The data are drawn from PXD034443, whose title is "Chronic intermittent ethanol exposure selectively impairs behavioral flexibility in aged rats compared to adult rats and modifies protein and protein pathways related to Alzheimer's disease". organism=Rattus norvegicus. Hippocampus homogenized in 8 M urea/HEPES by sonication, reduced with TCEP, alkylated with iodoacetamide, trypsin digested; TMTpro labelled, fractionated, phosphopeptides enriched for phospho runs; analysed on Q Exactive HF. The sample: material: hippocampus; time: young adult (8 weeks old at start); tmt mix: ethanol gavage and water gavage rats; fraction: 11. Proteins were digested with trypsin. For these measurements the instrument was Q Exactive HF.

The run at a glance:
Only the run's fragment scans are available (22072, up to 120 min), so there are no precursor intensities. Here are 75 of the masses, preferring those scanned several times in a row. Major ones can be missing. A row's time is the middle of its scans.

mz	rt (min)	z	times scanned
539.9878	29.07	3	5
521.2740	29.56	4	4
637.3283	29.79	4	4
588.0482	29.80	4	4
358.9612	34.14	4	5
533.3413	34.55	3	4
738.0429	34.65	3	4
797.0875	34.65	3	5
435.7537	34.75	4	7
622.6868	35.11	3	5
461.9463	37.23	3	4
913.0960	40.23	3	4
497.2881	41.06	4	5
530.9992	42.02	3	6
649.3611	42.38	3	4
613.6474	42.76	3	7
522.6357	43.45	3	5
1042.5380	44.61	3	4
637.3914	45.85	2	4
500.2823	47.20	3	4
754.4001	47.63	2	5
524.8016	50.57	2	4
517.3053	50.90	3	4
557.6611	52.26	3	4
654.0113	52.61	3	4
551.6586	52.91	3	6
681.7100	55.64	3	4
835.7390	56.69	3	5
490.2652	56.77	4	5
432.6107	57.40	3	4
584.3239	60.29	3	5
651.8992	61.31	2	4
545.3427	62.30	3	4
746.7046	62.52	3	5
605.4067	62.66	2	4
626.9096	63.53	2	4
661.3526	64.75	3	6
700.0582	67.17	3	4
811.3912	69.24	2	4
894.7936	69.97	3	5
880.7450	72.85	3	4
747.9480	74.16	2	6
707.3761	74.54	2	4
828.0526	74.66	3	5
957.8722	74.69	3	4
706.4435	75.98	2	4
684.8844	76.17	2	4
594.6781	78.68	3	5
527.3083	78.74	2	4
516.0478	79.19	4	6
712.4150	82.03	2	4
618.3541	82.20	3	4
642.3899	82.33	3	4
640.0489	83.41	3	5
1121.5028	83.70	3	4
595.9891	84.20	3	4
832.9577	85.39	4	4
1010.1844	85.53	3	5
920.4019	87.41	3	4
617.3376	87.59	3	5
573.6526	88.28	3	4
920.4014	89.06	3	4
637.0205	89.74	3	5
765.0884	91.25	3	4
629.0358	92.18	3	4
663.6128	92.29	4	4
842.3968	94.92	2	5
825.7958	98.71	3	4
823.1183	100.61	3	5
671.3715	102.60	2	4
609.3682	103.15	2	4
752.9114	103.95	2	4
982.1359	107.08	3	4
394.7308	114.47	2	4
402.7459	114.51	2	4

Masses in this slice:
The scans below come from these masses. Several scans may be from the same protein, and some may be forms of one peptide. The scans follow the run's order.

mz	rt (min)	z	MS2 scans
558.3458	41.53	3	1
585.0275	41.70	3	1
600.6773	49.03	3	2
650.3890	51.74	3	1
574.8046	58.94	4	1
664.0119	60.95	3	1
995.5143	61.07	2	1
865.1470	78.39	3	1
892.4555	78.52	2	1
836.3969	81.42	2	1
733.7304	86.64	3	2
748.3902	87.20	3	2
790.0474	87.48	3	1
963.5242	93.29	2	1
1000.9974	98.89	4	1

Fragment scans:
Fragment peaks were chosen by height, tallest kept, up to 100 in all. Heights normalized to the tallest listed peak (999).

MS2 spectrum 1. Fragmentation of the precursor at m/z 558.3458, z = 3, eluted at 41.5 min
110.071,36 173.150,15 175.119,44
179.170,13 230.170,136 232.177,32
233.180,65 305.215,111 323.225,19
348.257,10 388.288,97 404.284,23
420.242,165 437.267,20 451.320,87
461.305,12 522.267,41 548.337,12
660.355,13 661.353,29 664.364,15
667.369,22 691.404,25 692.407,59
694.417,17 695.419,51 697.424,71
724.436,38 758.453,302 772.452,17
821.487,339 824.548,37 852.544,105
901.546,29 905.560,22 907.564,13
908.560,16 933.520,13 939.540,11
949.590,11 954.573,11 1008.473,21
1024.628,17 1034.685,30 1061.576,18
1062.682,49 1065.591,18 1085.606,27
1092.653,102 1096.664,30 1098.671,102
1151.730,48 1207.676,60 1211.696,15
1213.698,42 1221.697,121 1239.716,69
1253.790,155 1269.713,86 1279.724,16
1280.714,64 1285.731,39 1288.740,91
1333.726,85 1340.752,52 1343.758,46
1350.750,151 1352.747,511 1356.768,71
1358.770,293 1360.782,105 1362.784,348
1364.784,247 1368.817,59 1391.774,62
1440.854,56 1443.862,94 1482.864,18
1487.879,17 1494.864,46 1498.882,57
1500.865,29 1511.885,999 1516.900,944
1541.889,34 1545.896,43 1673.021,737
Peak identities: no ion series assigned
Putative peptide: unassigned
Several fragments fit a peptide of similar m/z: (tmtpro)-VSEVK(tmtpro)PSYR (3+), giving 175.119 is y1; 522.267 is y4; 954.573 is y5; 1151.730 is b5; 1269.713 is y8; 1498.882 is b8

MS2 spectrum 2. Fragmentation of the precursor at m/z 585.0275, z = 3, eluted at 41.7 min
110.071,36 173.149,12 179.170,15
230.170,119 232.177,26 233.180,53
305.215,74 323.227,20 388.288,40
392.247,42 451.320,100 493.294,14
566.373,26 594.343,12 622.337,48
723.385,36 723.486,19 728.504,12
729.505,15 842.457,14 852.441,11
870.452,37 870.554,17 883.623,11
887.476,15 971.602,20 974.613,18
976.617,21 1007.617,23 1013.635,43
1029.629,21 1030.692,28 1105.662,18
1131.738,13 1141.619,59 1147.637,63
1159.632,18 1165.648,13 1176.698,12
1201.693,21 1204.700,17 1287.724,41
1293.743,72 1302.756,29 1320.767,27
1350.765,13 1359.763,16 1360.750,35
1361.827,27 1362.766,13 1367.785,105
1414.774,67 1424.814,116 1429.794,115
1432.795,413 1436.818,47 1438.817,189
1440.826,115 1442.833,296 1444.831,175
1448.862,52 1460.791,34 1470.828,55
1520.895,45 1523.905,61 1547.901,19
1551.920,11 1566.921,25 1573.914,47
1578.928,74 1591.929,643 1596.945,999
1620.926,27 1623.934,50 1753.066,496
Peak identities: 305.215 is cleaved tag; 392.247 is b1; 451.320 is y1; 493.294 is b2; 566.373 is y4++; 594.343 is a3; 622.337 is b3; 723.385 is b4; 842.457 is a5; 852.441 is b5-H2O; 870.452 is b5; 883.623 is y2; 1030.692 is y3; 1131.738 is y4; 1302.756 is b6; 1361.827 is y6; 1753.066 is p
Putative peptide: (tmtpro)-STETFK(tmtpro)K(tmtpro) [0.90]
From: Cilia- and flagella-associated protein 418 (Cfap418, Q6AY71)

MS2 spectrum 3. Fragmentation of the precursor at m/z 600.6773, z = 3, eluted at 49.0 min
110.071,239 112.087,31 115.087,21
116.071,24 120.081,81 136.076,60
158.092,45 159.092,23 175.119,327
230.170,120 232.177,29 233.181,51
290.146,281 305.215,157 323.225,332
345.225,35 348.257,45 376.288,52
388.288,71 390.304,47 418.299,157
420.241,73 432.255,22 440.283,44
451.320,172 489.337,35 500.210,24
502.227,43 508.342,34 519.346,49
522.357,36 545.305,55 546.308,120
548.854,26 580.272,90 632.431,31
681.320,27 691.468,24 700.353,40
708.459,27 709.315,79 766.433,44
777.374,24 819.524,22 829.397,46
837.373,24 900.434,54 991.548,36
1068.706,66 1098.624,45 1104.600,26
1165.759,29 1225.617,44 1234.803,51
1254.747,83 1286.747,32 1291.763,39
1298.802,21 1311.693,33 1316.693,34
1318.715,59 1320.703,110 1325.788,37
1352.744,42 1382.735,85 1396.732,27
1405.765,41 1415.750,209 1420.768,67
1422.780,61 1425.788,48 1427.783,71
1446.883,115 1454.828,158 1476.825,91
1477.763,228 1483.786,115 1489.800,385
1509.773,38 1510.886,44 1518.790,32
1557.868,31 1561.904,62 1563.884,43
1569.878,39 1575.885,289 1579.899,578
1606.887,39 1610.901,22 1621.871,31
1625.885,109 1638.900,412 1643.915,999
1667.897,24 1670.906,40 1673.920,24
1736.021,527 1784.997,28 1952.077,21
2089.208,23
Peak identities: 112.087 is Imm-R-NH3; 158.092 is y1-NH3; 175.119 is y1; 290.146 is y2; 305.215 is cleaved tag; 390.304 is a1; 418.299 is b1; 502.227 is y4; 519.346 is b2; 632.431 is b3; 1104.600 is y7-CH4SO; 1234.803 is b6-CH4SO; 1298.802 is b6; 1382.735 is y9; 1446.883 is b8-CH4SO; 1510.886 is b8; 1561.904 is b9-CH4SO
Putative peptide: (tmtpro)-LTLSM(ox)K(tmtpro)PDDR [0.90]
From: Presequence protease, mitochondrial (Pitrm1, A0A0G2K6D5)

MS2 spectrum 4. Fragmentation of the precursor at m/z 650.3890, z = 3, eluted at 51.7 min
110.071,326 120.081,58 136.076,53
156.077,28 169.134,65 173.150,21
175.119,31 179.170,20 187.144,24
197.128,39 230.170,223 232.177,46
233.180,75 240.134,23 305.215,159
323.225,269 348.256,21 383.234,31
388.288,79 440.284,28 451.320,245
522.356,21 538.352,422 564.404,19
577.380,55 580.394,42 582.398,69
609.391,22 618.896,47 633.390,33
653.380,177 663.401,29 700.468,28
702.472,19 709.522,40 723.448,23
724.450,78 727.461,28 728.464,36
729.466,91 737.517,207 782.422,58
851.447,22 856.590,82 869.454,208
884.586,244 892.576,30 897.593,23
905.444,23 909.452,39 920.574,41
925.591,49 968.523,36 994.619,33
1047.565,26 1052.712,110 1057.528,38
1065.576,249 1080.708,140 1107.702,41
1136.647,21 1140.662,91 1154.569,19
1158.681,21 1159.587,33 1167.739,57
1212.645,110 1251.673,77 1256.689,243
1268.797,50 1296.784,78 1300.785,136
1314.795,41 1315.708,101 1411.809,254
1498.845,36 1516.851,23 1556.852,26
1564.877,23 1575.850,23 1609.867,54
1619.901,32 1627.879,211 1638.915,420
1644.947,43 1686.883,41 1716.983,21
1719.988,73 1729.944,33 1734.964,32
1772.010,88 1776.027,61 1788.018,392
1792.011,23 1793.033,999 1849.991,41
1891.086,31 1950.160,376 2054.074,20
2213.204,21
Peak identities: 120.081 is Imm-F; 305.215 is cleaved tag; 451.320 is y1; 538.352 is y2; 653.380 is y3; 709.522 is a1; 737.517 is b1; 782.422 is y4; 851.447 is y5-H2O; 856.590 is a2; 869.454 is y5; 884.586 is b2; 968.523 is y6; 1047.565 is y7-H2O; 1052.712 is a4; 1065.576 is y7; 1080.708 is b4; 1167.739 is b5; 1212.645 is y8; 1296.784 is b6; 1411.809 is b7; 1498.845 is b8
Putative peptide: (tmtpro)-K(tmtpro)FPVSEN(deam)SK(tmtpro) [0.99]
From: Nicotinamide phosphoribosyltransferase (Nampt, Q80Z29)

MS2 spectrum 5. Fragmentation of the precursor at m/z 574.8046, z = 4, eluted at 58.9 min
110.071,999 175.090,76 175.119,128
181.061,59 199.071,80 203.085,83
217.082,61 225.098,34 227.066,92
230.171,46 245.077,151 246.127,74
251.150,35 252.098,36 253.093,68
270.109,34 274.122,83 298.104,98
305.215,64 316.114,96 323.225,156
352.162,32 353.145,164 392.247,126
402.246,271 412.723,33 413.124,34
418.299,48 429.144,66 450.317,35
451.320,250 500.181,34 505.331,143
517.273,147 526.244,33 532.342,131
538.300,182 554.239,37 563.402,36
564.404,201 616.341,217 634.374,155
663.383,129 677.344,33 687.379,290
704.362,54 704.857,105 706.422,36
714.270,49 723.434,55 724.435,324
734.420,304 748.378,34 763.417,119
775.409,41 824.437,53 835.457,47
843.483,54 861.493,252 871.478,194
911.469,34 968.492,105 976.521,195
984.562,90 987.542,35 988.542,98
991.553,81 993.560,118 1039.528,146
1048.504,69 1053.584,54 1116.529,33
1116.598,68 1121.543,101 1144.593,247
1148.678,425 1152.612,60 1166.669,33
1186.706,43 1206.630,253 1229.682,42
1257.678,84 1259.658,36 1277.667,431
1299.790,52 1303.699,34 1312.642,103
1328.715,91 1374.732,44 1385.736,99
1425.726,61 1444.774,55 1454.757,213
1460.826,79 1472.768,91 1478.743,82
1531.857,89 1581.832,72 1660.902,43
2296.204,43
Peak identities: 110.071 is Imm-H; 175.090 is int MA-CO; 175.119 is y1; 203.085 is int MA; 225.098 is int SH; 246.127 is int LC(cam)-CO; 251.150 is int HL; 274.122 is int LC(cam); 305.215 is cleaved tag; 402.246 is y4; 412.723 is y8++; 418.299 is b1; 517.273 is y5; 532.342 is b2; 616.341 is y6; 663.383 is b3; 687.379 is y7; 704.362 is y14-H2O++; 704.857 is y14-NH3++; 706.422 is a4; 734.420 is b4; 824.437 is y8; 843.483 is a5; 871.478 is b5; 911.469 is y9; 968.492 is y10; 984.562 is b6; 1039.528 is y11; 1116.598 is a7; 1144.593 is b7; 1152.612 is y12; 1229.682 is a8; 1257.678 is b8; 1312.642 is y13; 1328.715 is b9; 1385.736 is b10; 1425.726 is y14; 1444.774 is a11; 1454.757 is b11-H2O; 1472.768 is b11; 2296.204 is p
Putative peptide: (tmtpro)-INMAHLC(cam)IAGSHAVN(deam)GVAR [0.99]
From: Glycogen phosphorylase, muscle form (Pygm, P09812)

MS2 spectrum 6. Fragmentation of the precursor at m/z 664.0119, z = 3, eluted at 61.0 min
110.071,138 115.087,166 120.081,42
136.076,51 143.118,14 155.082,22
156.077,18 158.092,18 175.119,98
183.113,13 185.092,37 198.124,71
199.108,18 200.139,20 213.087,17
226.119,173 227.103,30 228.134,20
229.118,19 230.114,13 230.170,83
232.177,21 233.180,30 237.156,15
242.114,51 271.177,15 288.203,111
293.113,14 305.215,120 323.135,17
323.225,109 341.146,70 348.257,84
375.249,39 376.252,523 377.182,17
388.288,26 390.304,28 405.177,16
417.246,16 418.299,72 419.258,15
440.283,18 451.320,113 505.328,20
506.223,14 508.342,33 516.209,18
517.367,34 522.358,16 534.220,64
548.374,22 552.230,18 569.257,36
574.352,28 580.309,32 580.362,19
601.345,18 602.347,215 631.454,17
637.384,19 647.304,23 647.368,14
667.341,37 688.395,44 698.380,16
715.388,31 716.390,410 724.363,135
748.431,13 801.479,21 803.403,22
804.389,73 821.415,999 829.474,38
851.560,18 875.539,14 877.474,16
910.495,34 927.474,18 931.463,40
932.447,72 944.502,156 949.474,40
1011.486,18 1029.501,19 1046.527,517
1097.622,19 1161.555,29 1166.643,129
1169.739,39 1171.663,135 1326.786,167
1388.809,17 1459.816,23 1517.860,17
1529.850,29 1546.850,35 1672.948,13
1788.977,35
Peak identities: 136.076 is Imm-Y; 155.082 is int PG; 158.092 is y1-NH3; 175.119 is y1; 185.092 is int DP-CO; 198.124 is int PQ-CO; 199.108 is int PE-CO; 200.139 is int NI-CO; 213.087 is int DP; 226.119 is int PQ; 227.103 is int PE; 228.134 is int NI; 229.118 is int ID; 242.114 is int PGS; 271.177 is y2-NH3; 288.203 is y2; 293.113 is int YE; 305.215 is cleaved tag; 323.135 is int PEN-H2O; 341.146 is int PEN; 348.257 is a1; 376.252 is b1; 405.177 is int PGSY; 417.246 is y3; 534.220 is int PGSYE; 569.257 is int PENID; 574.352 is a3; 580.309 is y4; 602.347 is b3; 647.304 is int PGSYEI; 667.341 is y5; 688.395 is a4; 698.380 is b4-H2O; 716.390 is b4; 724.363 is y6; 801.479 is a5; 803.403 is y7-H2O; 804.389 is y7-NH3; 821.415 is y7; 829.474 is b5; 927.474 is b6-NH3; 931.463 is y8-H2O; 932.447 is y8-NH3; 944.502 is b6; 949.474 is y8; 1029.501 is y9-NH3; 1046.527 is y9; 1161.555 is y10
Putative peptide: (tmtpro)-APENIDPQPGSYEIR [0.99]
From: Heme-binding protein 2 (Hebp2, A6JPA3)

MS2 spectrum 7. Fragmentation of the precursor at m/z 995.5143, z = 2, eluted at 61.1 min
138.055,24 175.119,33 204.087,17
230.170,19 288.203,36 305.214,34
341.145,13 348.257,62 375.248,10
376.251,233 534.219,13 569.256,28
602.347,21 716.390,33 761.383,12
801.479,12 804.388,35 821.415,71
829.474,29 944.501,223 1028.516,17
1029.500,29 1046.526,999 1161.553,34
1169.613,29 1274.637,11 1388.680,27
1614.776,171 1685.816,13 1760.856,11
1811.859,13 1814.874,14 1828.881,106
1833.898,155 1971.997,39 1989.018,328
The same neutral mass as scan 6, in a different charge state and at about the same time. The peaks in common include scan 6's b4, b5, b6, y1, y2, y7, y9 and y10.
Peak identities: 175.119 is y1; 288.203 is y2; 305.214 is cleaved tag; 341.145 is int PEN; 348.257 is a1; 376.251 is b1; 534.219 is int PGSYE; 569.256 is int PENID; 602.347 is b3; 716.390 is b4; 801.479 is a5; 804.388 is y7-NH3; 821.415 is y7; 829.474 is b5; 944.501 is b6; 1028.516 is y9-H2O; 1029.500 is y9-NH3; 1046.526 is y9; 1161.553 is y10; 1169.613 is b8; 1274.637 is y11; 1388.680 is y12; 1614.776 is y14
Putative peptide: (tmtpro)-APENIDPQPGSYEIR [0.99]
From: Heme-binding protein 2 (Hebp2, A6JPA3)

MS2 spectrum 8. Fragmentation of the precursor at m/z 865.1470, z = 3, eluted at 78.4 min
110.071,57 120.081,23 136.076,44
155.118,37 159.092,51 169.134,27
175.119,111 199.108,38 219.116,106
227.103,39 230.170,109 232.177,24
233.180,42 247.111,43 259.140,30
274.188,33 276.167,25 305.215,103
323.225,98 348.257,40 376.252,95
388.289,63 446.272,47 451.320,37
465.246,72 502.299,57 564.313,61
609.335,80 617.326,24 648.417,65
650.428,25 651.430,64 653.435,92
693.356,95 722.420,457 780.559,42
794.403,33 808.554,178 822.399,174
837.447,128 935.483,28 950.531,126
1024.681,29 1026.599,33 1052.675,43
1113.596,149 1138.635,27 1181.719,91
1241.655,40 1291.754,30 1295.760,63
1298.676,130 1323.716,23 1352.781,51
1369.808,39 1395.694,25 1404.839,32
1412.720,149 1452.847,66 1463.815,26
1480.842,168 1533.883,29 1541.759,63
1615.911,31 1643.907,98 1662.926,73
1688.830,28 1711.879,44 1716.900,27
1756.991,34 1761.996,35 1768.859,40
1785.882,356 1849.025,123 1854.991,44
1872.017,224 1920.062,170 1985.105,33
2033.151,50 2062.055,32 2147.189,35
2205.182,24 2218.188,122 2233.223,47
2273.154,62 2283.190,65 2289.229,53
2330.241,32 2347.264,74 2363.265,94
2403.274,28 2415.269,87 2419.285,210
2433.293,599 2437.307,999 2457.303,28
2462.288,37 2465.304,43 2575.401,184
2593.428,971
Peak identities: 120.081 is Imm-F; 136.076 is Imm-Y; 175.119 is y1; 259.140 is y2-NH3; 276.167 is y2; 305.215 is cleaved tag; 348.257 is a1; 376.252 is b1; 446.272 is y4; 609.335 is y5; 722.420 is y6; 780.559 is a2; 808.554 is b2; 837.447 is y7; 950.531 is y8; 1024.681 is a4; 1052.675 is b4; 1113.596 is y9; 1181.719 is b5; 1241.655 is y10; 1295.760 is b6; 1298.676 is y11; 1352.781 is b7; 1395.694 is y12-NH3; 1412.720 is y12; 1452.847 is a8; 1463.815 is b8-NH3; 1480.842 is b8; 1541.759 is y13; 1615.911 is a9; 1643.907 is b9; 1688.830 is y14; 1756.991 is b10; 1768.859 is y15-NH3; 1785.882 is y15; 1854.991 is b11-NH3; 1872.017 is b11; 1985.105 is b12; 2205.182 is b14; 2218.188 is y16; 2593.428 is p
Putative peptide: (tmtpro)-AK(tmtpro)PFENGQYLDIYGITR [0.99]
From: Neuronal growth regulator 1 (Negr1, Q9Z0J8)

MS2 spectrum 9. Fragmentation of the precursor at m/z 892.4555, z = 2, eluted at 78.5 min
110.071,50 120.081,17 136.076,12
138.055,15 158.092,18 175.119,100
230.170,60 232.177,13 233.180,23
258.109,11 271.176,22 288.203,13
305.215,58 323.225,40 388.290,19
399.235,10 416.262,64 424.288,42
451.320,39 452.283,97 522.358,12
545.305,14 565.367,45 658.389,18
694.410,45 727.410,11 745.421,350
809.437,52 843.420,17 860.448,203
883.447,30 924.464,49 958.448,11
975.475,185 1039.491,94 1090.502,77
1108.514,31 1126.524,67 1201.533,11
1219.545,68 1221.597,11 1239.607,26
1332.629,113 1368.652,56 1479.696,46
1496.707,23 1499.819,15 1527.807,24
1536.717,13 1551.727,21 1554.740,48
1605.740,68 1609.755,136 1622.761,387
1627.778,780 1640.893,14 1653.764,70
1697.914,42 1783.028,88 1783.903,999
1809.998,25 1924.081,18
Peak identities: 120.081 is Imm-F; 158.092 is y1-NH3; 175.119 is y1; 271.176 is y2-NH3; 288.203 is y2; 305.215 is cleaved tag; 399.235 is y3-NH3; 416.262 is y3; 424.288 is a1; 452.283 is b1; 545.305 is y4; 565.367 is b2; 658.389 is y5; 694.410 is b3; 727.410 is y6-H2O; 745.421 is y6; 809.437 is b4; 843.420 is y7-NH3; 860.448 is y7; 883.447 is p-H2O++; 924.464 is b5; 958.448 is y8-NH3; 975.475 is y8; 1039.491 is b6; 1090.502 is y9; 1108.514 is b7-H2O; 1126.524 is b7; 1201.533 is y10-H2O; 1219.545 is y10; 1221.597 is b8-H2O; 1239.607 is b8; 1332.629 is y11; 1368.652 is b9; 1496.707 is b10; 1783.903 is p
Putative peptide: (tmtpro)-FLEDDDSLEQIR [0.99]
From: Tryptophan--tRNA ligase, cytoplasmic (Wars1, Q6P7B0)

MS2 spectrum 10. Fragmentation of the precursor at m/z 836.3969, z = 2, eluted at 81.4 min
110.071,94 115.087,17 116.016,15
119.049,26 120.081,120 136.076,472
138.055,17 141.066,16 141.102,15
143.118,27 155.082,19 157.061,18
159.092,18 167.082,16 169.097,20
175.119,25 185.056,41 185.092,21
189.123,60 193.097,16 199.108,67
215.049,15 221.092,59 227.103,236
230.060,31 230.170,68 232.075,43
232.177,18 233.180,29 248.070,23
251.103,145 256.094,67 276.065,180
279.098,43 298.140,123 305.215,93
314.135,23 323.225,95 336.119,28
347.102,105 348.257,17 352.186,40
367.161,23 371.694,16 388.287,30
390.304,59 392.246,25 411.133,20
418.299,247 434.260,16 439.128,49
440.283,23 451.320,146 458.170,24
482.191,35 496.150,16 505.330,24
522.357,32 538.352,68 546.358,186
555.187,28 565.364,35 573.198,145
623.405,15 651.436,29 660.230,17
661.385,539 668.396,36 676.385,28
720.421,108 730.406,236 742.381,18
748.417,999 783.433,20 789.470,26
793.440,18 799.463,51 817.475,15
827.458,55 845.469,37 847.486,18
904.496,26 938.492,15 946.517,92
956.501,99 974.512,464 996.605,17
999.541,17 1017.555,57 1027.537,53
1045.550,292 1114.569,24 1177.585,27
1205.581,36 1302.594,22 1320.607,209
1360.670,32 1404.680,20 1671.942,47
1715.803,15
Peak identities: 136.076 is Imm-Y; 167.082 is int SP-H2O; 185.092 is int SP; 189.123 is y2; 193.097 is int YG-CO; 199.108 is int PE-CO; 221.092 is int YG; 227.103 is int PE; 232.075 is int AC(cam); 248.070 is int C(cam)D-CO; 251.103 is int DY-CO; 276.065 is int C(cam)D; 279.098 is int DY; 298.140 is int PEA; 305.215 is cleaved tag; 314.135 is int SPE; 336.119 is int DYG; 347.102 is int AC(cam)D; 352.186 is y3; 390.304 is a1; 418.299 is b1; 439.128 is int C(cam)DY; 458.170 is int PEAC(cam); 496.150 is int C(cam)DYG; 546.358 is b2; 573.198 is int PEAC(cam)D; 661.385 is b3; 720.421 is a4; 730.406 is b4-H2O; 748.417 is b4; 817.475 is a5; 827.458 is b5-H2O; 845.469 is b5; 946.517 is a6; 956.501 is b6-H2O; 974.512 is b6; 1017.555 is a7; 1027.537 is b7-H2O; 1045.550 is b7; 1177.585 is a8; 1205.581 is b8; 1302.594 is b9-H2O; 1320.607 is b9
Putative peptide: (tmtpro)-LQDSPEAC(cam)DYGL [0.99]
From: Glutathione S-transferase omega-1 (Gsto1, Q9Z339)

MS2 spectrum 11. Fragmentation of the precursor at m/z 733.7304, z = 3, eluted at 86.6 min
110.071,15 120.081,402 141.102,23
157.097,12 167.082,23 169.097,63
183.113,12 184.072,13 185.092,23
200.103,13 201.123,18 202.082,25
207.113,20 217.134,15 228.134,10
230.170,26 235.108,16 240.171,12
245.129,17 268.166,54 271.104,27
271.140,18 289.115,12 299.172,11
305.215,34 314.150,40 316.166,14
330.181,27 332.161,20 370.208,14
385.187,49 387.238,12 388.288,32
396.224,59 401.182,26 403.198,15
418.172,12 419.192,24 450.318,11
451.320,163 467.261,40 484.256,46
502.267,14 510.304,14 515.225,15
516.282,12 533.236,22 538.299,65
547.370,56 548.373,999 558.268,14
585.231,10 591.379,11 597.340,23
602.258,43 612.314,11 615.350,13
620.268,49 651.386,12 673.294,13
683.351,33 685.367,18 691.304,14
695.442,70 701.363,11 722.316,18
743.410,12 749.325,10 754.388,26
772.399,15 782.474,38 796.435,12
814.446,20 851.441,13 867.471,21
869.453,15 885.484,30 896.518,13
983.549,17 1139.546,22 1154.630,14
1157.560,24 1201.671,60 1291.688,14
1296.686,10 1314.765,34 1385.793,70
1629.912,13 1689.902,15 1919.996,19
Peak identities: 120.081 is Imm-F; 141.102 is int PA-CO; 157.097 is int PS-CO; 167.082 is int PS-H2O; 169.097 is int PA; 183.113 is b2-H2O; 184.072 is int SN-H2O; 185.092 is int PS; 200.103 is int QA; 201.123 is b2; 202.082 is int SN; 207.113 is int SF-CO; 217.134 is int FP-CO; 228.134 is int VQ; 235.108 is int SF; 245.129 is int FP; 268.166 is int PAV; 271.104 is int SNS-H2O; 271.140 is int QAA; 289.115 is int SNS; 299.172 is int AVQ; 305.215 is cleaved tag; 314.150 is int SFP-H2O; 316.166 is int FPA; 330.181 is b3-H2O; 332.161 is int SFP; 370.208 is int AVQA; 396.224 is int PAVQ; 403.198 is int SFPA; 419.192 is int PSFS; 451.320 is y1; 467.261 is int PAVQA; 516.282 is b5; 533.236 is int PSFSN; 538.299 is int PAVQAA; 548.373 is y2; 597.340 is b6-H2O; 615.350 is b6; 620.268 is int PSFSNS; 695.442 is y3; 743.410 is b7; 782.474 is y4; 796.435 is b8-H2O; 814.446 is b8; 867.471 is b9-H2O; 869.453 is y14-NH3++; 885.484 is b9; 896.518 is y5; 983.549 is y6; 1296.686 is y9-H2O
Putative peptide: ISFPAVQAAPSFSNSFPK(tmtpro) [0.99]
From: Tryptophan--tRNA ligase, cytoplasmic (Wars1, Q6P7B0)

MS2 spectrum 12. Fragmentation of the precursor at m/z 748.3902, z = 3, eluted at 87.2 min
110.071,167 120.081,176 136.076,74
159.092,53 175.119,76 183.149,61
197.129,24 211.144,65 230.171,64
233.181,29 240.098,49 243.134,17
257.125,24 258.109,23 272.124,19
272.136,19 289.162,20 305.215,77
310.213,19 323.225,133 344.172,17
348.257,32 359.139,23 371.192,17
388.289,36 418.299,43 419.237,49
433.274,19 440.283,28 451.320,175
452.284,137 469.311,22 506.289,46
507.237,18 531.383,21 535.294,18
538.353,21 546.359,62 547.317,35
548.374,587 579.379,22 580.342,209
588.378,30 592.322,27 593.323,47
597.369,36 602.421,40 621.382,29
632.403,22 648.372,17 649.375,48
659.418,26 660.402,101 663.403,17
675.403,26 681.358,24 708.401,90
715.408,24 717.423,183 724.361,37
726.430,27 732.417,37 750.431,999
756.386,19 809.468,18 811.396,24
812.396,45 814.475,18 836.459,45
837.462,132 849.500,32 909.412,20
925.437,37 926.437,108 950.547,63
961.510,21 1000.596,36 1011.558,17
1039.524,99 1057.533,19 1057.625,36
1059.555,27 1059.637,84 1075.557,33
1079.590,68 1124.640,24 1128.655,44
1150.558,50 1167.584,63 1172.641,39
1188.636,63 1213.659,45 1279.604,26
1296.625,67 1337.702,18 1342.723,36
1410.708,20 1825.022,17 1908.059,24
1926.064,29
Peak identities: 120.081 is Imm-F; 175.119 is y1; 272.136 is y2-NH3; 289.162 is y2; 305.215 is cleaved tag; 452.284 is b1; 535.294 is y4; 580.342 is b2; 592.322 is y5; 708.401 is b3; 836.459 is b4; 1188.636 is b7-H2O
Putative peptide: (tmtpro)-FQQQLEQLNSMGFVNR [0.90]
From: Ubiquilin-4 (Ubqln4, D4A3P1)

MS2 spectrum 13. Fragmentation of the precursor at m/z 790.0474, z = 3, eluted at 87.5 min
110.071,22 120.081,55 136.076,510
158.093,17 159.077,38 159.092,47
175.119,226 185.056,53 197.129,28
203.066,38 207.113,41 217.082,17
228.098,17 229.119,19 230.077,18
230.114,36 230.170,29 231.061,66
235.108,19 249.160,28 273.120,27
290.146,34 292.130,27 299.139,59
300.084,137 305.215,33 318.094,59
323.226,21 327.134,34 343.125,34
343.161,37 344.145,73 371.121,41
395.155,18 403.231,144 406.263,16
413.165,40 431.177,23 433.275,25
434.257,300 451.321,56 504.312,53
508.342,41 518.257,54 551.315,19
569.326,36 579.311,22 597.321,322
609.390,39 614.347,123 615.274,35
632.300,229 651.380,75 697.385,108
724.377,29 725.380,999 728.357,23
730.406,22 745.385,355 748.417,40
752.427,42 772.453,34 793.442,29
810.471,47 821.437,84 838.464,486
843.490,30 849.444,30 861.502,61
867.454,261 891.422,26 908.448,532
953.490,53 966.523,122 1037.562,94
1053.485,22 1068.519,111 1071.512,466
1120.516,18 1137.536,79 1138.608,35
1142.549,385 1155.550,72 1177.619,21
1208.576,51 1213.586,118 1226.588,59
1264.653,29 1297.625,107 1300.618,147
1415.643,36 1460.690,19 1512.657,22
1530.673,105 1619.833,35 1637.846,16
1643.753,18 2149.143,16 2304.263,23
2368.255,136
Peak identities: 136.076 is Imm-Y; 158.093 is y1-NH3; 159.077 is int SA; 175.119 is y1; 185.056 is int DS-H2O; 203.066 is int DS; 207.113 is int AY-CO; 229.119 is int LN(deam); 230.077 is int ND; 230.114 is int SAA; 231.061 is int N(deam)D; 235.108 is int AY; 273.120 is y2-NH3; 290.146 is y2; 292.130 is int YQ; 299.139 is int YY-CO; 300.084 is int N(deam)DS-H2O; 305.215 is cleaved tag; 318.094 is int N(deam)DS; 327.134 is int YY; 343.161 is int LND; 344.145 is int LN(deam)D; 403.231 is y3; 406.263 is a1; 431.177 is int LN(deam)DS; 434.257 is b1; 518.257 is y4; 569.326 is a2; 579.311 is b2-H2O; 597.321 is b2; 615.274 is y5-NH3; 632.300 is y5; 697.385 is a3; 725.380 is b3; 728.357 is y6-NH3; 745.385 is y6; 810.471 is a4; 821.437 is b4-NH3; 838.464 is b4; 891.422 is y7-NH3; 908.448 is y7; 953.490 is b5; 1068.519 is b6; 1071.512 is y8; 1137.536 is b7-H2O; 1142.549 is y9; 1155.550 is b7; 1208.576 is b8-H2O; 1213.586 is y10; 1226.588 is b8; 1297.625 is b9; 1300.618 is y11; 1415.643 is y12; 1460.690 is b10; 1512.657 is y13-H2O; 1530.673 is y13; 1643.753 is y14
Putative peptide: (tmtpro)-EYQLN(deam)DSAAYYLNDLDR [0.99]
From: Guanine nucleotide-binding protein G(i) subunit alpha-1 (Gnai1, P10824) (or a close relative)

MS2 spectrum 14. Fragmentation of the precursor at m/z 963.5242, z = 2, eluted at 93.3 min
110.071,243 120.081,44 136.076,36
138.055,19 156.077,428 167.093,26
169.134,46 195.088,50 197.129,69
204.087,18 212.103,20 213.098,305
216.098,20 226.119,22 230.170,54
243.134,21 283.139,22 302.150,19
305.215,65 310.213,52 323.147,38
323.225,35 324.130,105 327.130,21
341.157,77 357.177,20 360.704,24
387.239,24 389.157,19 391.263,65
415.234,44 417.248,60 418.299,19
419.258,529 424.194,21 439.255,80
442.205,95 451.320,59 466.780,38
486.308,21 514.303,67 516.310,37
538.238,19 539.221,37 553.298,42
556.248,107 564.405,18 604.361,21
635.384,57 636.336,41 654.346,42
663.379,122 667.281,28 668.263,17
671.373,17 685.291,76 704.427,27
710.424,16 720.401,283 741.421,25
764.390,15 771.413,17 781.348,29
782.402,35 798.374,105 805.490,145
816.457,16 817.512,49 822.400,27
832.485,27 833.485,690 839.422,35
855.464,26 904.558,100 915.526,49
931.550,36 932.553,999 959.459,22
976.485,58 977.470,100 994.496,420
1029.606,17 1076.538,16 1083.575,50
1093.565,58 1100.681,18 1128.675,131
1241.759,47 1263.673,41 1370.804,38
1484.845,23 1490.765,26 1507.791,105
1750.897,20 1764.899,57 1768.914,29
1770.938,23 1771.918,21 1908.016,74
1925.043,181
Peak identities: 110.071 is Imm-H; 120.081 is Imm-F; 156.077 is y1; 169.134 is int VP-CO; 195.088 is y2-H2O; 197.129 is int VP; 213.098 is y2; 216.098 is int NT; 243.134 is int LE; 302.150 is int PFG; 305.215 is cleaved tag; 310.213 is int LVP; 323.147 is y3-H2O; 324.130 is y3-NH3; 341.157 is y3; 357.177 is int LEN; 391.263 is a1; 415.234 is int PFGL; 417.248 is int FGLV; 419.258 is b1; 424.194 is y4-H2O; 439.255 is int PVLE; 442.205 is y4; 514.303 is int PFGLV; 516.310 is b2; 538.238 is y5-H2O; 539.221 is y5-NH3; 553.298 is int PVLEN; 556.248 is y5; 635.384 is a3; 654.346 is int PVLENT; 663.379 is b3; 667.281 is y6-H2O; 668.263 is y6-NH3; 685.291 is y6; 720.401 is b4; 781.348 is y7-NH3; 798.374 is y7; 805.490 is a5; 816.457 is b5-NH3; 833.485 is b5; 904.558 is a6; 915.526 is b6-NH3; 932.553 is b6; 976.485 is y9-H2O; 977.470 is y9-NH3; 994.496 is y9; 1029.606 is b7; 1076.538 is y10-NH3; 1093.565 is y10; 1100.681 is a8; 1128.675 is b8; 1241.759 is b9; 1263.673 is y12; 1370.804 is b10; 1484.845 is b11; 1490.765 is y14-NH3; 1507.791 is y14
Putative peptide: (tmtpro)-NPFGLVPVLENTQGH [0.99]
From: Glutathione S-transferase omega-1 (Gsto1, Q9Z339)

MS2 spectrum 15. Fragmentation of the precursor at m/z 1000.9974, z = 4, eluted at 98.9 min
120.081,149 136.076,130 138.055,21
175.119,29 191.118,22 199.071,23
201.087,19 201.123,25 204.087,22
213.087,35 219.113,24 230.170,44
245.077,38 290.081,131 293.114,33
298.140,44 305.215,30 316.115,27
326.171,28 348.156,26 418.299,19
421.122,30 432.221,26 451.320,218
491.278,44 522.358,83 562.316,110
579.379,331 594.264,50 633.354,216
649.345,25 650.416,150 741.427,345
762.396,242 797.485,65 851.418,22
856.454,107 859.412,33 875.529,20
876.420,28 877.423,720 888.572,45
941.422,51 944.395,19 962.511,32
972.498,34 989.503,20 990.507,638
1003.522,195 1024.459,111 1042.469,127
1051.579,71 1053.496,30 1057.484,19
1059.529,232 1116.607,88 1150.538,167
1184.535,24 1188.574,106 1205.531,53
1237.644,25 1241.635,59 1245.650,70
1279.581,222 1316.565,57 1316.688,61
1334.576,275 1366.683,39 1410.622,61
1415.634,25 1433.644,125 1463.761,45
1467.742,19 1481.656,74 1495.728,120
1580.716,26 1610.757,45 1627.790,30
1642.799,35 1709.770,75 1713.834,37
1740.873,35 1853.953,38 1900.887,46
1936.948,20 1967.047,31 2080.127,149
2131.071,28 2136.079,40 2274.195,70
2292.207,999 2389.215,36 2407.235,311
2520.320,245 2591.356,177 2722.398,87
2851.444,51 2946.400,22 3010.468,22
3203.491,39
Peak identities: 120.081 is Imm-F; 191.118 is int FA-CO; 201.087 is int EA; 213.087 is int DP; 219.113 is int FA; 245.077 is int ED; 290.081 is int C(cam)E; 305.215 is cleaved tag; 316.115 is int AED; 326.171 is int LDP; 348.156 is int EFA; 421.122 is int C(cam)EM; 451.320 is y1; 491.278 is b2; 522.358 is y2; 562.316 is b3; 579.379 is y3; 633.354 is b4; 650.416 is y4; 762.396 is b5; 797.485 is y5; 859.412 is b6-H2O; 877.423 is b6; 962.511 is a7; 972.498 is b7-H2O; 990.507 is b7; 1150.538 is b8; 1241.635 is y9; 1279.581 is b9; 1410.622 is b10; 1481.656 is b11; 1610.757 is y12-NH3; 1627.790 is y12; 1709.770 is b13; 1740.873 is y13; 1853.953 is y14; 1967.047 is y15; 2080.127 is y16; 2274.195 is y18-H2O; 2292.207 is y18; 2389.215 is y19-H2O; 2407.235 is y19; 2520.320 is y20; 2591.356 is y21; 2722.398 is y22; 2851.444 is y23; 2946.400 is b24
Putative peptide: (tmtpro)-GEAAEDLC(cam)EMALDPDLLLLRDDGEEEFAGAK(tmtpro) [0.99]
From: Cell cycle and apoptosis regulator 2 (Ccar2, F1LM55)

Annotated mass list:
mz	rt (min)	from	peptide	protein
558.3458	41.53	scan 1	unassigned	-
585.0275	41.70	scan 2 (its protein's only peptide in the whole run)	(tmtpro)-STETFK(tmtpro)K(tmtpro)	Cfap418 (rests on one peptide)
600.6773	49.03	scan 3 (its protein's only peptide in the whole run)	(tmtpro)-LTLSM(ox)K(tmtpro)PDDR	Pitrm1 (rests on one peptide)
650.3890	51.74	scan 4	(tmtpro)-K(tmtpro)FPVSEN(deam)SK(tmtpro)	Nampt
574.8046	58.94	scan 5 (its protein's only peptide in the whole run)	(tmtpro)-INMAHLC(cam)IAGSHAVN(deam)GVAR	Pygm (rests on one peptide)
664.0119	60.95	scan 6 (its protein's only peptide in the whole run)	(tmtpro)-APENIDPQPGSYEIR	Hebp2 (rests on one peptide)
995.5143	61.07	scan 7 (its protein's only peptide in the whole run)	(tmtpro)-APENIDPQPGSYEIR	Hebp2 (rests on one peptide)
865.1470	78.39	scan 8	(tmtpro)-AK(tmtpro)PFENGQYLDIYGITR	Negr1
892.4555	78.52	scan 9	(tmtpro)-FLEDDDSLEQIR	Wars1
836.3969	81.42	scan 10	(tmtpro)-LQDSPEAC(cam)DYGL	Gsto1
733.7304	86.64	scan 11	ISFPAVQAAPSFSNSFPK(tmtpro)	Wars1
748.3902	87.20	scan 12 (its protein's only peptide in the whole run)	(tmtpro)-FQQQLEQLNSMGFVNR	Ubqln4 (rests on one peptide)
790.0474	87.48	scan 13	(tmtpro)-EYQLN(deam)DSAAYYLNDLDR	Gnai1 (or a close relative)
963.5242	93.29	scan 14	(tmtpro)-NPFGLVPVLENTQGH	Gsto1
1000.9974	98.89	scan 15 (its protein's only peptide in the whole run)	(tmtpro)-GEAAEDLC(cam)EMALDPDLLLLRDDGEEEFAGAK(tmtpro)	Ccar2 (rests on one peptide)

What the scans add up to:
- Scans 9 and 11: 2 peptides of Tryptophan--tRNA ligase, cytoplasmic (Wars1, Q6P7B0). These scans cover residues 282-299 and 410-421 of its 481 residues.
- Scans 10 and 14: 2 peptides of Glutathione S-transferase omega-1 (Gsto1, Q9Z339). These scans cover residues 67-81 and 230-241 of its 241 residues.